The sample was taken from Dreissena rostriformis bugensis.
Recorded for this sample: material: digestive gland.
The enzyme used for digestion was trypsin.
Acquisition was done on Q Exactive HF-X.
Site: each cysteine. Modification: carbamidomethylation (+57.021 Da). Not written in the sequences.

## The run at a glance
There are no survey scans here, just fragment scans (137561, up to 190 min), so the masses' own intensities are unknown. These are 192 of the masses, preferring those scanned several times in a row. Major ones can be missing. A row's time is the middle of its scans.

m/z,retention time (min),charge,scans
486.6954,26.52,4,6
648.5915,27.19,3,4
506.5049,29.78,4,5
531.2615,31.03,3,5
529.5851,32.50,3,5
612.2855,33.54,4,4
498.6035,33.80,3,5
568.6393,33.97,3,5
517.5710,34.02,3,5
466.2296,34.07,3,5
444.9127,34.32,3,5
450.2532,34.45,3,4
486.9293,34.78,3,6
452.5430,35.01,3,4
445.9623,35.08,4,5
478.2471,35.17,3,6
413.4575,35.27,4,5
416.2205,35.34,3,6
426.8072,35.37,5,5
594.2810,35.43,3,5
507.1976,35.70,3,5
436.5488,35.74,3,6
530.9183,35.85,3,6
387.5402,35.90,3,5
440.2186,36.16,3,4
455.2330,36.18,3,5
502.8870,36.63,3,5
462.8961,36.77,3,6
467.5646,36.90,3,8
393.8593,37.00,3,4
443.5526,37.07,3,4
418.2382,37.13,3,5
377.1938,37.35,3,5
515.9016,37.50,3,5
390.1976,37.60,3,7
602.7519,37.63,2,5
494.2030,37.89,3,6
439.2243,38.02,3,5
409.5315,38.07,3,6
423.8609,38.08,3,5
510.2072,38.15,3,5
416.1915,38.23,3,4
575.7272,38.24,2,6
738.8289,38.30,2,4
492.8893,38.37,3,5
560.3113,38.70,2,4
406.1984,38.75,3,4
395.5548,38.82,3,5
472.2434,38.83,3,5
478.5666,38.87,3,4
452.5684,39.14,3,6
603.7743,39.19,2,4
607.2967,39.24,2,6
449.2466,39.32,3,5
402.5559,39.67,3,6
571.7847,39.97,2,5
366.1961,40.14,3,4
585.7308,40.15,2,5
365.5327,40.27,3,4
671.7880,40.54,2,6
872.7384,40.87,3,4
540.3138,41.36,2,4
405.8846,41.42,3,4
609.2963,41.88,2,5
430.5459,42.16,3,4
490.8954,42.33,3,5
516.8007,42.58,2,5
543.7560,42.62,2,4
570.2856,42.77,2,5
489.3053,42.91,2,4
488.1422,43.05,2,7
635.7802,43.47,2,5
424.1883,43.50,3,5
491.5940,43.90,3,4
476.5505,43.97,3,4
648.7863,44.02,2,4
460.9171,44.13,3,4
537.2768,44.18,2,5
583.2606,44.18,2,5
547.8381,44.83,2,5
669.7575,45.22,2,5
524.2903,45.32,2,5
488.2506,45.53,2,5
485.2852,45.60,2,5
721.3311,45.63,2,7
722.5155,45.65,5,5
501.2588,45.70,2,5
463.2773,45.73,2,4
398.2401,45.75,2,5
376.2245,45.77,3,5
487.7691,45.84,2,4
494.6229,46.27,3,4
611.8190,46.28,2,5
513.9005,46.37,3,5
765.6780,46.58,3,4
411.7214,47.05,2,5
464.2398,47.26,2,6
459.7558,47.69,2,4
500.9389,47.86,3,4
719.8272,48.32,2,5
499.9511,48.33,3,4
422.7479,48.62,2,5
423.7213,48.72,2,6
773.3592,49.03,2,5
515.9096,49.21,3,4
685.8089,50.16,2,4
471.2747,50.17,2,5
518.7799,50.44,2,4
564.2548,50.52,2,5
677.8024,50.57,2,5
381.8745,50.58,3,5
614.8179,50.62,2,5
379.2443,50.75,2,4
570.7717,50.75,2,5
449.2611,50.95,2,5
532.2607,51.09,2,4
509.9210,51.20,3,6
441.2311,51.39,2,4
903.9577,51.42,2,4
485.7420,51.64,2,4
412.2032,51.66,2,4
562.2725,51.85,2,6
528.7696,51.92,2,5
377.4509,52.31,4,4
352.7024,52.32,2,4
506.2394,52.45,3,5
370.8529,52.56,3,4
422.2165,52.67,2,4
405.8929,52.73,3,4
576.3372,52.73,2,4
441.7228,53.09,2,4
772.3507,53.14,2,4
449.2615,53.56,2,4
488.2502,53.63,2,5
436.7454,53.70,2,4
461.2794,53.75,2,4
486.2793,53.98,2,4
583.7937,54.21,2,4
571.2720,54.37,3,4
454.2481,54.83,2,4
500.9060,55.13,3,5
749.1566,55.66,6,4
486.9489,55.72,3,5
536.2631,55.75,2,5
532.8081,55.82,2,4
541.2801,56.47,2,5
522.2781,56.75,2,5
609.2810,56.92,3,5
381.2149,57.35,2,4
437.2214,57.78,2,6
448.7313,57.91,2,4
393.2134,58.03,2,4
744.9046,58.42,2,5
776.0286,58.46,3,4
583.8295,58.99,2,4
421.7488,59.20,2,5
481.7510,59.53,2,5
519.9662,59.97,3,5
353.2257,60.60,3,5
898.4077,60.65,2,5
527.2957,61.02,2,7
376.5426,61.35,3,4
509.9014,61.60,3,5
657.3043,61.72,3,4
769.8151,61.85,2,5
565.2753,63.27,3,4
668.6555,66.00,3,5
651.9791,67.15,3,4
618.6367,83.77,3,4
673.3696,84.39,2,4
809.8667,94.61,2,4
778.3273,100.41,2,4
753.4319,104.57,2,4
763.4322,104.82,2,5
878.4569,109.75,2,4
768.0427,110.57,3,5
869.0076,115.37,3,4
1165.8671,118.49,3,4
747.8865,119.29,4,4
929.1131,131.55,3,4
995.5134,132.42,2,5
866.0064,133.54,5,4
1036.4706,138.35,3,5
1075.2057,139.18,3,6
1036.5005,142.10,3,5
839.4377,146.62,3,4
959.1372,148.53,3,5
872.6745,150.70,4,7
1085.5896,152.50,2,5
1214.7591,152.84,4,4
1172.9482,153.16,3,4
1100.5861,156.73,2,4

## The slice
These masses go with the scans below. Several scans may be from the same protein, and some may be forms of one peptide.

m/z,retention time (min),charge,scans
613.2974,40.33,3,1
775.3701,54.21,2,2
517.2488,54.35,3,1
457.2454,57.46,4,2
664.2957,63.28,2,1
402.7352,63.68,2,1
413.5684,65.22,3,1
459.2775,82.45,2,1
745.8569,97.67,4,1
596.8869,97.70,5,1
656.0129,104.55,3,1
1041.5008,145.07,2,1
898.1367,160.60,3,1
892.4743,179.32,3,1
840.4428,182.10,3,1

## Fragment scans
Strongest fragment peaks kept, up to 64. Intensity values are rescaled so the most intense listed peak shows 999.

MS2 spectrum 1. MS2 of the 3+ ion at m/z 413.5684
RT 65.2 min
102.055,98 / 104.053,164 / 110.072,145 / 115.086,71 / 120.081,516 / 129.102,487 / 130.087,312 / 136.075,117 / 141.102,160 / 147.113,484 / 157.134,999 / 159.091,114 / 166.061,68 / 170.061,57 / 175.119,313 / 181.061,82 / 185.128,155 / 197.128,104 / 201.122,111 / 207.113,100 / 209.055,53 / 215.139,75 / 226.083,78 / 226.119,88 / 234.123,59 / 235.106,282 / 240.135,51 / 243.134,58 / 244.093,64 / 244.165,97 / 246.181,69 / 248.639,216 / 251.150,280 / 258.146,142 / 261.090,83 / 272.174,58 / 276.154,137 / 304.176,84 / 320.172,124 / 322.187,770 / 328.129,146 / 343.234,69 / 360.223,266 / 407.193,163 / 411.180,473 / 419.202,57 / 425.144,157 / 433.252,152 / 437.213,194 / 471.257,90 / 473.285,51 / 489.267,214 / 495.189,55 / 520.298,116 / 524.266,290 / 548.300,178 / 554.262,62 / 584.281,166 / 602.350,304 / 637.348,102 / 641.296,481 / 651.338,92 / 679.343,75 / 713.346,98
Peak annotations: 129.102 y1-H2O, 147.113 y1, 411.180 b3, 130.087 y1-NH3, 602.350 y6, 524.266 b4, 251.150 b2, 360.223 y4, 489.267 y5, 110.072 H immonium, 637.348 b5, 102.055 E immonium, 471.257 y5-H2O, 226.083 EGG-H2O internal, 246.181 y2, 244.093 EGG internal
Sequence: IHCIILEGGVK
Probability correct: 99%
Alternatives: nothing close

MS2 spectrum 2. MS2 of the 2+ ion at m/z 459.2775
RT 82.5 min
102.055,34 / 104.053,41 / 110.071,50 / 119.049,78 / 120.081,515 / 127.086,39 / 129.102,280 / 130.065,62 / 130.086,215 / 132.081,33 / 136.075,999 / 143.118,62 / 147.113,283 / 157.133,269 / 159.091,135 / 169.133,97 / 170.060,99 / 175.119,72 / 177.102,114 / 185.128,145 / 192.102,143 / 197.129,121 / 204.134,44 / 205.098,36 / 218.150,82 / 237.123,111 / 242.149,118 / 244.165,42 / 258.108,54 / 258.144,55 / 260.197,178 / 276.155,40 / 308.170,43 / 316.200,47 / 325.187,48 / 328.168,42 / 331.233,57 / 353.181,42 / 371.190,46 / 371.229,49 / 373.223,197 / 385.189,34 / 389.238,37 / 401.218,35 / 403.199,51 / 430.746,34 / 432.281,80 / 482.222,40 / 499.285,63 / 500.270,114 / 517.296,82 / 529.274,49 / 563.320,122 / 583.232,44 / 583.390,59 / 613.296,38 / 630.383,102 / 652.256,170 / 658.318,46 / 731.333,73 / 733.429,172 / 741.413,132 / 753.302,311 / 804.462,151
Peak annotations: 147.113 y1, 129.102 y1-H2O, 157.133 a2, 130.086 y1-NH3, 733.429 y7, 804.462 y8, 185.128 b2, 563.320 y5, 242.149 b3, 218.150 y2, 432.281 y4, 331.233 y3, 403.199 GIMT internal, 104.053 M immonium
Sequence: LAGIMTLAK
Probability correct: 99%
Alternatives: nothing close

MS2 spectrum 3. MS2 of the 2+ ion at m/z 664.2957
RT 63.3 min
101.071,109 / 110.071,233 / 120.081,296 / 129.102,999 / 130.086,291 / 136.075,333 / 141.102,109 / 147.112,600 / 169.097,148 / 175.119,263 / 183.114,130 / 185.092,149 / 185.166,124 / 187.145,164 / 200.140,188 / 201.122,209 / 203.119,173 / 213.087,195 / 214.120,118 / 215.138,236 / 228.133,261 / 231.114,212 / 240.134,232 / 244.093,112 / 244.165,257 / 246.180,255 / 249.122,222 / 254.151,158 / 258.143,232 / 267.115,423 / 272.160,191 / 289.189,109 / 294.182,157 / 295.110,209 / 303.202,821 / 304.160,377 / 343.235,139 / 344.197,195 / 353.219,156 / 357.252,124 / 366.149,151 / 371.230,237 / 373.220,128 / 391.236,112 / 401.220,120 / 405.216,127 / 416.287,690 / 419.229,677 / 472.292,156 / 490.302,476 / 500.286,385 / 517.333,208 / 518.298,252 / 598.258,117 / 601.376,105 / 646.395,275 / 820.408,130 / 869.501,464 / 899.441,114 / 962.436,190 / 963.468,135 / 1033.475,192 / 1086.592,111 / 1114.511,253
Peak annotations: 129.102 y1-H2O, 147.112 y1, 267.115 a2, 120.081 F immonium, 130.086 y1-NH3, 231.114 b2-CH4SO, 295.110 b2, 201.122 y2-NH3, 1033.475 y10, 272.160 y3-NH3, 962.436 y9, 200.140 y2-H2O, 366.149 b3, 101.071 Q immonium, 289.189 y3
Sequence: M[Oxidation]FASDDLDQAAK
Probability correct: 90%
Alternatives: nothing close

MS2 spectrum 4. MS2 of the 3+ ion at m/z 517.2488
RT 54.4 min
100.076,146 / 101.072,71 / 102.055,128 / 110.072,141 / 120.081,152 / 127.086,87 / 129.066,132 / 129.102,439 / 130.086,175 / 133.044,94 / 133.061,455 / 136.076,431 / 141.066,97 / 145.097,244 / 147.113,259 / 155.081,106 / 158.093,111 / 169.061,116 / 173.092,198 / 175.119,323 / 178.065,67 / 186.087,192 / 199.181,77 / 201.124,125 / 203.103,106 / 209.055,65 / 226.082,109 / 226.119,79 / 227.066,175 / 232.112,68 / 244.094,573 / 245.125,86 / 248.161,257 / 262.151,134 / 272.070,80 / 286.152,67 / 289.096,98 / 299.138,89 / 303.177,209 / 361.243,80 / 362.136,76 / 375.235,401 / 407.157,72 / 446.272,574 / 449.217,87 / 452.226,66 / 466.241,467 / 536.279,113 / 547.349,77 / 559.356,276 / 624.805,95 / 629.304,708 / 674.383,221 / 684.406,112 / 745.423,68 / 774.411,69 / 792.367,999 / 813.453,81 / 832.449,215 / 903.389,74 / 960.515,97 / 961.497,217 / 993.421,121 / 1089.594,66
Peak annotations: 129.102 y1-H2O, 147.113 y1, 248.161 y2, 145.097 a2, 173.092 b2, 130.086 y1-NH3, 120.081 F immonium, 110.072 H immonium, 102.055 E immonium, 536.279 y9-NH3^2, 684.406 y6, 155.081 b2-H2O, 960.515 y8, 624.805 y10^2, 133.044 C(cam) immonium, 813.453 y7, 361.243 y3, 547.349 y5, 101.072 Q immonium
Sequence: ATECQFEHSVITK
Probability correct: 99%
Alternatives: nothing close
Probable co-eluting peptide: ANYNKESADLALSR, charge 3, m/z 517.93; its peaks: 175.119 y1, 186.087 b2, 262.151 y2, 375.235 y3, 446.272 y4, 559.356 y5, 674.383 y6, 745.423 y7, 832.449 y8, 961.497 y9, 993.421 b9, 1089.594 y10

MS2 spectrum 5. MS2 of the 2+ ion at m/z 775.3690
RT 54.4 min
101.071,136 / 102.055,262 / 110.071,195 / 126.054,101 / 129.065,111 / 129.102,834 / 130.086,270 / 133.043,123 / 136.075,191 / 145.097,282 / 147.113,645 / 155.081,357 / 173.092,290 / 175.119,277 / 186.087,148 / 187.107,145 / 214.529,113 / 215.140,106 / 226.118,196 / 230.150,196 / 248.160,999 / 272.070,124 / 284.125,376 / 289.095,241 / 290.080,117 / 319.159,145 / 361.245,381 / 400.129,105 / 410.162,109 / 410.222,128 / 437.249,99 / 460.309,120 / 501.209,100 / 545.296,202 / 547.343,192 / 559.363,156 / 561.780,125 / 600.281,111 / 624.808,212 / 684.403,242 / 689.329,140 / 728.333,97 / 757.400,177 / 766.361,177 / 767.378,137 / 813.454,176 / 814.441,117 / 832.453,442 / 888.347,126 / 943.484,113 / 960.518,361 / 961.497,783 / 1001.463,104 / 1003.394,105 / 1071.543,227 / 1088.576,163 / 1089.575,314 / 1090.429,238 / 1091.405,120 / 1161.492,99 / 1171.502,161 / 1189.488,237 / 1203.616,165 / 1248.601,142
Same neutral mass as scan 4, in a different charge state and at about the same time. Recurring here: scan 4's y1, y2, y3, y5, y6, y7, y8 and y10^2.
Peak annotations: 248.160 y2, 129.102 y1-H2O, 147.113 y1, 361.245 y3, 284.125 b3-H2O, 960.518 y8, 155.081 b2-H2O, 173.092 b2, 145.097 a2, 130.086 y1-NH3, 102.055 E immonium, 684.403 y6, 289.095 CQ internal, 1090.429 b9, 1189.488 b10, 1071.543 y9-NH3, 624.808 y10^2, 230.150 y2-H2O, 110.071 H immonium, 547.343 y5, 766.361 precursor-H2O^2, 813.454 y7, 1088.576 y9, 1171.502 b10-H2O, 187.107 SV internal, 1248.601 y10, 689.329 y11^2, 101.071 Q immonium, 272.070 EC-H2O internal, 133.043 C(cam) immonium, 460.309 y4, 290.080 EC internal, 943.484 y8-NH3, 215.140 IT internal, 1003.394 b8, 501.209 FEHS internal, 437.249 HSVI internal, 1161.492 a10
Sequence: ATECQFEHSVITK
Probability correct: 99%
Alternatives: nothing close

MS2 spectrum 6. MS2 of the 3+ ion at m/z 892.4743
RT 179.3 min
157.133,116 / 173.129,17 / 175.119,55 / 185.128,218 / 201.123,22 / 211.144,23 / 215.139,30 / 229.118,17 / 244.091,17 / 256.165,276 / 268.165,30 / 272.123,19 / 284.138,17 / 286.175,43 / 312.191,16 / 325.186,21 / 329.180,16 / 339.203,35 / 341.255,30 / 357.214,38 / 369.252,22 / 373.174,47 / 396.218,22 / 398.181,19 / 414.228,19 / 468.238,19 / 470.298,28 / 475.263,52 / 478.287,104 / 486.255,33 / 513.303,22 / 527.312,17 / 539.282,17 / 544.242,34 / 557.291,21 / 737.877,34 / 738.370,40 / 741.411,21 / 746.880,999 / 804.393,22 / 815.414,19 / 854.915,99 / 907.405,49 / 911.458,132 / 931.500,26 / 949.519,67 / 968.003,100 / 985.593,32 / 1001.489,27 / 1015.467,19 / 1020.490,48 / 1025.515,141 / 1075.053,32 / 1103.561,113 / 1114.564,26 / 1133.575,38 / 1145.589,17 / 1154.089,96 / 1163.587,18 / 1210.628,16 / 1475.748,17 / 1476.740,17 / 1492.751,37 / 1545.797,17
Peak annotations: 746.880 y13^2, 256.165 b3, 185.128 b2, 1025.515 y18^2, 911.458 y16^2, 157.133 a2, 1103.561 y20^2, 478.287 y3, 968.003 y17^2, 854.915 y15^2, 1154.089 y21^2, 949.519 y8, 175.119 y1, 475.263 y8^2, 373.174 TGVD internal, 286.175 ALT internal, 738.370 y13-NH3^2, 357.214 AITA internal, 1492.751 y13, 544.242 PSLMD internal, 737.877 y13-H2O^2, 1075.053 y19^2, 268.165 ALT-H2O internal, 341.255 a4, 215.139 LT internal, 470.298 b5, 931.500 y8-H2O, 369.252 b4, 804.393 y14^2, 201.123 SL internal, 741.411 b8, 272.123 GVD internal, 173.129 SL-CO internal, 527.312 b6, 229.118 DI internal, 1210.628 y22^2
Sequence: ALALTGVDILTDPSLMDAITADFRR
Probability correct: 99%
Alternatives: nothing close

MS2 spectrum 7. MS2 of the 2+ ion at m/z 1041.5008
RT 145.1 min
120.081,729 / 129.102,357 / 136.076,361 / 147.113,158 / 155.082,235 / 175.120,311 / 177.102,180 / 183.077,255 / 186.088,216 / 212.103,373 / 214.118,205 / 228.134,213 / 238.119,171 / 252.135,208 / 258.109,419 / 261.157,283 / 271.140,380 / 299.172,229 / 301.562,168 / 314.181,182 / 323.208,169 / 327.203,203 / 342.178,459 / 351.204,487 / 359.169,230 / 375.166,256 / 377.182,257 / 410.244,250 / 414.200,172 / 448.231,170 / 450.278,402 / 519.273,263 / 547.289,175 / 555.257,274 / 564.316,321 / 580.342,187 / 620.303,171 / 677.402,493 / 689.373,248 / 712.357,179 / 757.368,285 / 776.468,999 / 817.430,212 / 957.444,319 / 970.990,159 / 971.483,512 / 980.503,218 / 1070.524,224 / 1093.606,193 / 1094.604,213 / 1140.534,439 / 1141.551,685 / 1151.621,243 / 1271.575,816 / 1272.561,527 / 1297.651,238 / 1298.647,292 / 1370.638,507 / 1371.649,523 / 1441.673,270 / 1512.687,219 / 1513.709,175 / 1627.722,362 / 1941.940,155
Peak annotations: 1271.575 y10, 1371.649 y11 iso1, 1370.638 y11, 342.178 b4, 1140.534 y9, 258.109 DAA internal, 271.140 b3, 1627.722 y14, 136.076 Y immonium, 129.102 a2, 175.120 y1, 1441.673 y12, 519.273 y4, 689.373 y6, 299.172 NAL internal, 1512.687 y13, 980.503 y8, 817.430 y7, 314.181 a4, 712.357 b8, 414.200 NALD internal, 448.231 y3
Sequence: GVNALDAAVMCYQGLACLR
Probability correct: 99%
Alternatives: nothing close

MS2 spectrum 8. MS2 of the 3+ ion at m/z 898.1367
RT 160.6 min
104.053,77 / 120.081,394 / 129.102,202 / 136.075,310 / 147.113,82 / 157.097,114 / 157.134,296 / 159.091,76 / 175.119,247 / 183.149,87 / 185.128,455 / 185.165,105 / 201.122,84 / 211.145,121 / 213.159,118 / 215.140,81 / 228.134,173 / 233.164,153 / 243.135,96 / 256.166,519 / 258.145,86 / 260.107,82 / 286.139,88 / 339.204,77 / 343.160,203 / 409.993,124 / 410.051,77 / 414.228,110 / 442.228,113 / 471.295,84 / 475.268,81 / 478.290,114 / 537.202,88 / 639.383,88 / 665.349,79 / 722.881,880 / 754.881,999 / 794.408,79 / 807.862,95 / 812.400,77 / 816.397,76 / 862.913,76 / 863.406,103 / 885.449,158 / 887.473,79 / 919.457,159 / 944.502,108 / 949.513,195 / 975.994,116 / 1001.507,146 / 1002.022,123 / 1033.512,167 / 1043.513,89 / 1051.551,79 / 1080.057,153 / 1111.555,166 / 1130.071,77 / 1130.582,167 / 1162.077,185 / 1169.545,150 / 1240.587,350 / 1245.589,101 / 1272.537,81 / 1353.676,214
Peak annotations: 754.881 y13^2, 722.881 y13-CH4SO^2, 256.166 b3, 185.128 b2, 120.081 F immonium, 157.134 a2, 175.119 y1, 129.102 GV-CO internal, 949.513 y8, 1162.077 y21^2, 1033.512 y18^2, 1111.555 y20^2, 919.457 y16^2, 975.994 y17^2, 157.097 GV internal, 478.290 y3, 258.145 TGV internal, 201.122 SL internal, 215.140 LT internal, 475.268 y8^2, 104.053 M immonium, 812.400 y14^2, 862.913 y15^2
Sequence: ALALTGVDILTDPSLM[Oxidation]DAITADFRR selected as M+1
Probability correct: 85%
Alternatives: ALALTGVDILTDP[Oxidation]SLMDAITADFRR selected as M+1 (15%)

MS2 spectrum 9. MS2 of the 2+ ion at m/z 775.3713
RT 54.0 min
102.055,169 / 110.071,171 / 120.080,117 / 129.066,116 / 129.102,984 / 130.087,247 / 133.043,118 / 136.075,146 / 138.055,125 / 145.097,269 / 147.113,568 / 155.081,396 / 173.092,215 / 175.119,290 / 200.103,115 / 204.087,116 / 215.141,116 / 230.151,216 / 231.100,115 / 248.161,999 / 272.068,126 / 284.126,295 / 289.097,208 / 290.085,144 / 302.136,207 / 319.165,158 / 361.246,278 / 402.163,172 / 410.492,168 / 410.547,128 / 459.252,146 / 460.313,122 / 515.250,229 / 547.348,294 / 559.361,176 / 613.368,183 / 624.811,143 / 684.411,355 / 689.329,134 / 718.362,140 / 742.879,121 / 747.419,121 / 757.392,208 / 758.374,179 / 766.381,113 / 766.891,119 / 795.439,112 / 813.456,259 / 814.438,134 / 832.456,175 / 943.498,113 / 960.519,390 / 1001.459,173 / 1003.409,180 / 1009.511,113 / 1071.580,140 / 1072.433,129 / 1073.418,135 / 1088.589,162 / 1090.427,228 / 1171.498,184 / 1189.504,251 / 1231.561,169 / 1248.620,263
Same neutral mass as scan 4, in a different charge state and at about the same time. Shared peaks include scan 4's y1, y2, y3, y5, y6, y7, y8 and y10^2.
Peak annotations: 248.161 y2, 129.102 y1-H2O, 147.113 y1, 155.081 b2-H2O, 960.519 y8, 684.411 y6, 284.126 b3-H2O, 547.348 y5, 361.246 y3, 145.097 a2, 1248.620 y10, 813.456 y7, 1189.504 b10, 130.087 y1-NH3, 1090.427 b9, 230.151 y2-H2O, 173.092 b2, 289.097 CQ internal, 302.136 b3, 1171.498 b10-H2O, 1003.409 b8, 110.071 H immonium, 102.055 E immonium, 1231.561 y10-NH3, 1088.589 y9, 290.085 EC internal, 624.811 y10^2, 1073.418 b9-NH3, 689.329 y11^2, 1072.433 b9-H2O, 460.313 y4, 133.043 C(cam) immonium, 120.080 F immonium, 215.141 IT internal, 231.100 TE internal, 943.498 y8-NH3, 795.439 y7-H2O
Sequence: ATECQFEHSVITK
Probability correct: 99%
Alternatives: nothing close

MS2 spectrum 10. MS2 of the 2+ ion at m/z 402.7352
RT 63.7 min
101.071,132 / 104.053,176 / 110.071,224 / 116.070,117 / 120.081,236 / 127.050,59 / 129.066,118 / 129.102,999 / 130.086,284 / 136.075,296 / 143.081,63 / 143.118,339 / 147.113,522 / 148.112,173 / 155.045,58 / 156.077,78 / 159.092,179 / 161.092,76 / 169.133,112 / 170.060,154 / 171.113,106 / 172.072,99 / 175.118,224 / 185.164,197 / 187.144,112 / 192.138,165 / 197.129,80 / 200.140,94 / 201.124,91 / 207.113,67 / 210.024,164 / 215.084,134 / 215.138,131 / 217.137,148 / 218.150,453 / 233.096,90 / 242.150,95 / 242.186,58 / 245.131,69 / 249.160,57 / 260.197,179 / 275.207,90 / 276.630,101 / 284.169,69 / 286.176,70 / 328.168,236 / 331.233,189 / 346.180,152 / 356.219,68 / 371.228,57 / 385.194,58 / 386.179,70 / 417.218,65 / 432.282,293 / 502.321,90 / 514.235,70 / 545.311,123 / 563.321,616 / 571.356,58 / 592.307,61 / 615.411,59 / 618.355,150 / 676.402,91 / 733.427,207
Against scan 2, the neutral mass is about 113.08 Da lighter. The peaks in common include scan 2's y1, y2, y3, y4, y5 and y7. Moved by the same mass: scan 2's b3 to 129.066 (b2 here).
Peak annotations: 129.102 y1-H2O, 563.321 y5, 147.113 y1, 218.150 y2, 432.282 y4, 130.086 y1-NH3, 328.168 IMT-H2O internal, 733.427 y7, 331.233 y3, 104.053 M immonium, 346.180 IMT internal, 101.071 a2, 545.311 y5-H2O, 129.066 b2, 242.150 b3, 200.140 y2-H2O, 676.402 y6, 201.124 y2-NH3, 286.176 TLA internal, 417.218 MTLA internal
Sequence: AGIMTLAK
Probability correct: 99%
Alternatives: nothing close

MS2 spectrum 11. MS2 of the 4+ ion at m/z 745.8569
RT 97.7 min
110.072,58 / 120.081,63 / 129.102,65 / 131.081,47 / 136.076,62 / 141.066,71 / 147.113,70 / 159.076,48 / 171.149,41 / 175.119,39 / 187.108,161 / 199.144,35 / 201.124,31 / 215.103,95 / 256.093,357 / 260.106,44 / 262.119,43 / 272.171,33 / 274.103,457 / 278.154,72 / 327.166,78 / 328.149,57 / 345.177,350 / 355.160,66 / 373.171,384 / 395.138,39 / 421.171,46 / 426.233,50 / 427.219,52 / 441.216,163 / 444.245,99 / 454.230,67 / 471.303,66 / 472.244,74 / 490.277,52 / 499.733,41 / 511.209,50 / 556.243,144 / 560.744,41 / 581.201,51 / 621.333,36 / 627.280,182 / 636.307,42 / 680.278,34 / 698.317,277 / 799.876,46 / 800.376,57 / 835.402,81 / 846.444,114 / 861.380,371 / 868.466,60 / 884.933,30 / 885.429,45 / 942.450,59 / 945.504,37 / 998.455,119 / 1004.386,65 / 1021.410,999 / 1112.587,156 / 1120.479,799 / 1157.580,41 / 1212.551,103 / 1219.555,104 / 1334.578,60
Peak annotations: 1112.587 y10, 998.455 b9, 1212.551 b11, 835.402 y15^2, 471.303 y4, 120.081 F immonium, 868.466 y8, 942.450 y17^2, 110.072 H immonium, 800.376 y14^2 iso1, 799.876 y14^2, 885.429 y16^2 iso1, 499.733 b9^2, 175.119 y1, 621.333 b6, 272.171 y2, 884.933 y16^2
Sequence: LIEHGAFDDVDVAMMSHPFPANDAKPR
Probability correct: 90%
Alternatives: nothing close

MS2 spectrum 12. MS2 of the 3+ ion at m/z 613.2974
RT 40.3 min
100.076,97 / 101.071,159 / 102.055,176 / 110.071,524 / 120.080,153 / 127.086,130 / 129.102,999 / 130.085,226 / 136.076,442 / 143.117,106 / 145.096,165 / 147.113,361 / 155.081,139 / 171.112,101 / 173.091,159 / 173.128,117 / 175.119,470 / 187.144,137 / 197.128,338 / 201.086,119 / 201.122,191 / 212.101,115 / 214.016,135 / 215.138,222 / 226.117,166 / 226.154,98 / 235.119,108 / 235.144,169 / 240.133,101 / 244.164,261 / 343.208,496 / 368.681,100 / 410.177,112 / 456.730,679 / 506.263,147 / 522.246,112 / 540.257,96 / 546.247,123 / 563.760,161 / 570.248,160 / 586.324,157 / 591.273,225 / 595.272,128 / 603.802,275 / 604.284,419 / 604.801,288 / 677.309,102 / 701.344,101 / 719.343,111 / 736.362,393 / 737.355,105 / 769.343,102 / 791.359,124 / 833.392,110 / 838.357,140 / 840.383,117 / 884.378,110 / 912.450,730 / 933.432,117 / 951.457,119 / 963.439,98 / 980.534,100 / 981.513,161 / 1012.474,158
Peak annotations: none made
Sequence: unknown

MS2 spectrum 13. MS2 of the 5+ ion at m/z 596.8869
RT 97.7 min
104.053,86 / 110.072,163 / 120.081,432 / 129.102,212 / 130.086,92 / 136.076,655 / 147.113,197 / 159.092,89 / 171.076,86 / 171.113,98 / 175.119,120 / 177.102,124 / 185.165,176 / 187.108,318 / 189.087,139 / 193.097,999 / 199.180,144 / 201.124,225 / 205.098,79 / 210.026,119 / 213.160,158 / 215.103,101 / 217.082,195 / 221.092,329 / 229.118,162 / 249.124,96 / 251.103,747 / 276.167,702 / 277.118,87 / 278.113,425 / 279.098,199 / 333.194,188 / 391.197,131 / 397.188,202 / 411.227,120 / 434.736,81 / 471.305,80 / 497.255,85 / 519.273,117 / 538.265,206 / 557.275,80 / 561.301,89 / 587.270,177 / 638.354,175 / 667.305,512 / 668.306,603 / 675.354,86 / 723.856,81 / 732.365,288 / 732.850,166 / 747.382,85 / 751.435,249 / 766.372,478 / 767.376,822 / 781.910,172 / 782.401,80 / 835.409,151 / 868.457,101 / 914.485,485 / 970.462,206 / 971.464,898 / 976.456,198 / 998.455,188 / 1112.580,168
The same neutral mass as scan 11, at another charge and at about the same time. Shared peaks include that scan's b9, y1, y4, y8, y10 and y15^2.
Peak annotations: 120.081 F immonium, 970.462 a9, 998.455 b9, 1112.580 y10, 110.072 H immonium, 835.409 y15^2, 199.180 a2, 175.119 y1, 868.457 y8, 104.053 M immonium, 434.736 y8^2, 471.305 y4, 557.275 y15^3
Sequence: LIEHGAFDDVDVAMMSHPFPANDAKPR
Probability correct: 60%
Alternatives: nothing close

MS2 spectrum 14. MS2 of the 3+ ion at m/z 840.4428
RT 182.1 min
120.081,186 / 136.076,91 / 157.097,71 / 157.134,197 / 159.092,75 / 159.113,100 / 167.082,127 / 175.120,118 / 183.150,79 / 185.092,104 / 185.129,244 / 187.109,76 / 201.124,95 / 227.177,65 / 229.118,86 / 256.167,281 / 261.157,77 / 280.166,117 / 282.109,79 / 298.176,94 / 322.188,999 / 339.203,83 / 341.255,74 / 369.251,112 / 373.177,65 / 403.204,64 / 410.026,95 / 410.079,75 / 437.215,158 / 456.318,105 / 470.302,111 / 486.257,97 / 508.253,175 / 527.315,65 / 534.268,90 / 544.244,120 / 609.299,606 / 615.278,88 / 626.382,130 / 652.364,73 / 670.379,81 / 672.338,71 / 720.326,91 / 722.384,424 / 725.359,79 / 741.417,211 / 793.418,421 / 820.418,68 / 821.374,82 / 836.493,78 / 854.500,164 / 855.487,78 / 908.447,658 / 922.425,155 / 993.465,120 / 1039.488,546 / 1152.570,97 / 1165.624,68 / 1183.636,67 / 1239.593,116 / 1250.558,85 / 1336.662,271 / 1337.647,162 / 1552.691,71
Relative to scan 6, the neutral mass is about 156.09 Da lighter. Shared peaks include scan 6's b2, b3, b4, b5, b6, b8 and y1. Shifted by that mass: scan 6's y3 to 322.188 (y2 here), y8 to 793.418 (y7 here), y13 to 1336.662 (y12 here).
Peak annotations: 322.188 y2, 908.447 y8, 609.299 y5, 1039.488 y9, 722.384 y6, 793.418 y7, 256.167 b3, 1336.662 y12, 185.129 b2, 741.417 b8, 157.134 a2, 120.081 F immonium, 508.253 y4, 854.500 b9, 437.215 y3, 626.382 b7, 167.082 PS-H2O internal, 544.244 PSLMD internal, 175.120 y1, 280.166 PSL-H2O internal, 1239.593 y11, 369.251 b4, 470.302 b5, 185.092 PS internal, 1152.570 y10, 201.124 SL internal, 298.176 PSL internal, 615.278 PSLMDA internal, 229.118 DI internal, 836.493 b9-H2O, 341.255 a4, 157.097 GV internal, 227.177 IL internal, 527.315 b6
Sequence: ALALTGVDILTDPSLMDAITADFR
Probability correct: 99%
Alternatives: nothing close

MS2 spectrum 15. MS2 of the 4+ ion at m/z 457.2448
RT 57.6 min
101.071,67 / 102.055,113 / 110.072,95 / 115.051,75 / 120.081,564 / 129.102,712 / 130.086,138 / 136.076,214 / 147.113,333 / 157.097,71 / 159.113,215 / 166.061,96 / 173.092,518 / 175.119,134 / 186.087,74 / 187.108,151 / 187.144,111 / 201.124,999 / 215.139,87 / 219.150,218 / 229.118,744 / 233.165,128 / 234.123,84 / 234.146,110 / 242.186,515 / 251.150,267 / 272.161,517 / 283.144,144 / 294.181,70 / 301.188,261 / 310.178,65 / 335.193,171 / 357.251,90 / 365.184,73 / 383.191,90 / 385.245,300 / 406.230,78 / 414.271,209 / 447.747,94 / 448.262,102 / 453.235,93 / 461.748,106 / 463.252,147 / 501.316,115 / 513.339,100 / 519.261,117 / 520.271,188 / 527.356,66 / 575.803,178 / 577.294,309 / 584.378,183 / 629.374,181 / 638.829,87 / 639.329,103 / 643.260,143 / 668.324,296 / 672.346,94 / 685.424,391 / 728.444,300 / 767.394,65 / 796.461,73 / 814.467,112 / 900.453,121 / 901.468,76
Peak annotations: 129.102 y1-H2O, 120.081 F immonium, 147.113 y1, 577.294 y7, 251.150 b2, 520.271 y6, 575.803 b11^2, 335.193 y3, 463.252 y5, 130.086 y1-NH3, 234.146 y2, 461.748 b9^2, 110.072 H immonium, 453.235 b9-NH3^2, 406.230 y4, 186.087 GGA internal
Sequence: LHGGKPANFLDVGGGATSK
Probability correct: 99%
Alternatives: nothing close

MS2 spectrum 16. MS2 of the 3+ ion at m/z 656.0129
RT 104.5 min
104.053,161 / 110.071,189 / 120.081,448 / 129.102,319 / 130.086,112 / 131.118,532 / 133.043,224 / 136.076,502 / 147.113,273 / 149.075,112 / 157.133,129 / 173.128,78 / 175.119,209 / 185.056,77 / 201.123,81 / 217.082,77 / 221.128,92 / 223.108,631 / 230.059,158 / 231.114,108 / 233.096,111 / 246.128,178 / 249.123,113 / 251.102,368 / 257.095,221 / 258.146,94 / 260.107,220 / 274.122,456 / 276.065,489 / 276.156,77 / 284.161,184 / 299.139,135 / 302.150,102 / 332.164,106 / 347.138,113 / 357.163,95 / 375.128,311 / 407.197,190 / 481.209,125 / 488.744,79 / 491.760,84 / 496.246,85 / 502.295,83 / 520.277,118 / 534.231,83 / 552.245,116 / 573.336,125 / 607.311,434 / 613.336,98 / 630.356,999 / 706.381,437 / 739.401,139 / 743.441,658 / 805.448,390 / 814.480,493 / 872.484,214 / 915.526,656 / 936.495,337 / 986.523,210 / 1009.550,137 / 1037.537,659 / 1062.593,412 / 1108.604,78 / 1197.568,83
Peak annotations: 276.065 b2, 129.102 y1-H2O, 375.128 b3, 147.113 y1, 133.043 a1, 872.484 y8, 110.071 H immonium, 739.401 y14^2, 1009.550 y9, 347.138 a3, 130.086 y1-NH3, 1108.604 y10
Sequence: CDVIAQGIVHAGEQLNLK selected as M+1
Probability correct: 90%
Alternatives: nothing close

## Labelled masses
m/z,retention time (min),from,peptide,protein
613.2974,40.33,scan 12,unknown,-
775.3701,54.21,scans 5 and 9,ATECQFEHSVITK,Peptidase M20 dimerisation domain-containing protein (A0A9D4JNX8)
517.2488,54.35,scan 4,ATECQFEHSVITK,Peptidase M20 dimerisation domain-containing protein (A0A9D4JNX8)
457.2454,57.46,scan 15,LHGGKPANFLDVGGGATSK,"Succinate--CoA ligase [ADP-forming] subunit beta, mitochondrial (A0A9D4G698)"
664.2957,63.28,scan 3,M[Oxidation]FASDDLDQAAK,"Succinate--CoA ligase [ADP-forming] subunit beta, mitochondrial (A0A9D4G698)"
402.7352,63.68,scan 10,AGIMTLAK,"Succinate--CoA ligase [ADP-forming] subunit beta, mitochondrial (A0A9D4G698)"
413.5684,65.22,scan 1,IHCIILEGGVK,Peptidase M20 dimerisation domain-containing protein (A0A9D4JNX8)
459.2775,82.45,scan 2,LAGIMTLAK,"Succinate--CoA ligase [ADP-forming] subunit beta, mitochondrial (A0A9D4G698)"
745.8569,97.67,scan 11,LIEHGAFDDVDVAMMSHPFPANDAKPR,Peptidase M20 dimerisation domain-containing protein (A0A9D4JNX8)
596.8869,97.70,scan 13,LIEHGAFDDVDVAMMSHPFPANDAKPR (uncertain),"Peptidase M20 dimerisation domain-containing protein (A0A9D4JNX8), if the peptide is right"
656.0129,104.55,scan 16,CDVIAQGIVHAGEQLNLK selected as M+1,"Succinate--CoA ligase [ADP-forming] subunit beta, mitochondrial (A0A9D4G698)"
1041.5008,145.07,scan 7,GVNALDAAVMCYQGLACLR,Peptidase M20 dimerisation domain-containing protein (A0A9D4JNX8)
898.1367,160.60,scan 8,ALALTGVDILTDPSLM[Oxidation]DAITADFRR selected as M+1 (site uncertain),Peptidase M20 dimerisation domain-containing protein (A0A9D4JNX8)
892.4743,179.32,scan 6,ALALTGVDILTDPSLMDAITADFRR,Peptidase M20 dimerisation domain-containing protein (A0A9D4JNX8)
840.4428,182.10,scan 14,ALALTGVDILTDPSLMDAITADFR,Peptidase M20 dimerisation domain-containing protein (A0A9D4JNX8)

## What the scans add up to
- Scans 1, 4, 5, 6, 7, 8, 9, 11 and 14: 6 peptides of Peptidase M20 dimerisation domain-containing protein (DPMN_120843, A0A9D4JNX8, Dreissena polymorpha). These scans cover residues 209-235, 260-278, 287-297, 336-348 and 433-457 of its 467 residues. Scan 13 may belong here too.
- Scans 2, 3, 10, 15 and 16: 5 peptides of Succinate--CoA ligase [ADP-forming] subunit beta, mitochondrial (DPMN_137874, A0A9D4G698, Dreissena polymorpha). These scans cover residues 323-341, 370-387, 413-424 and 429-437 of its 449 residues.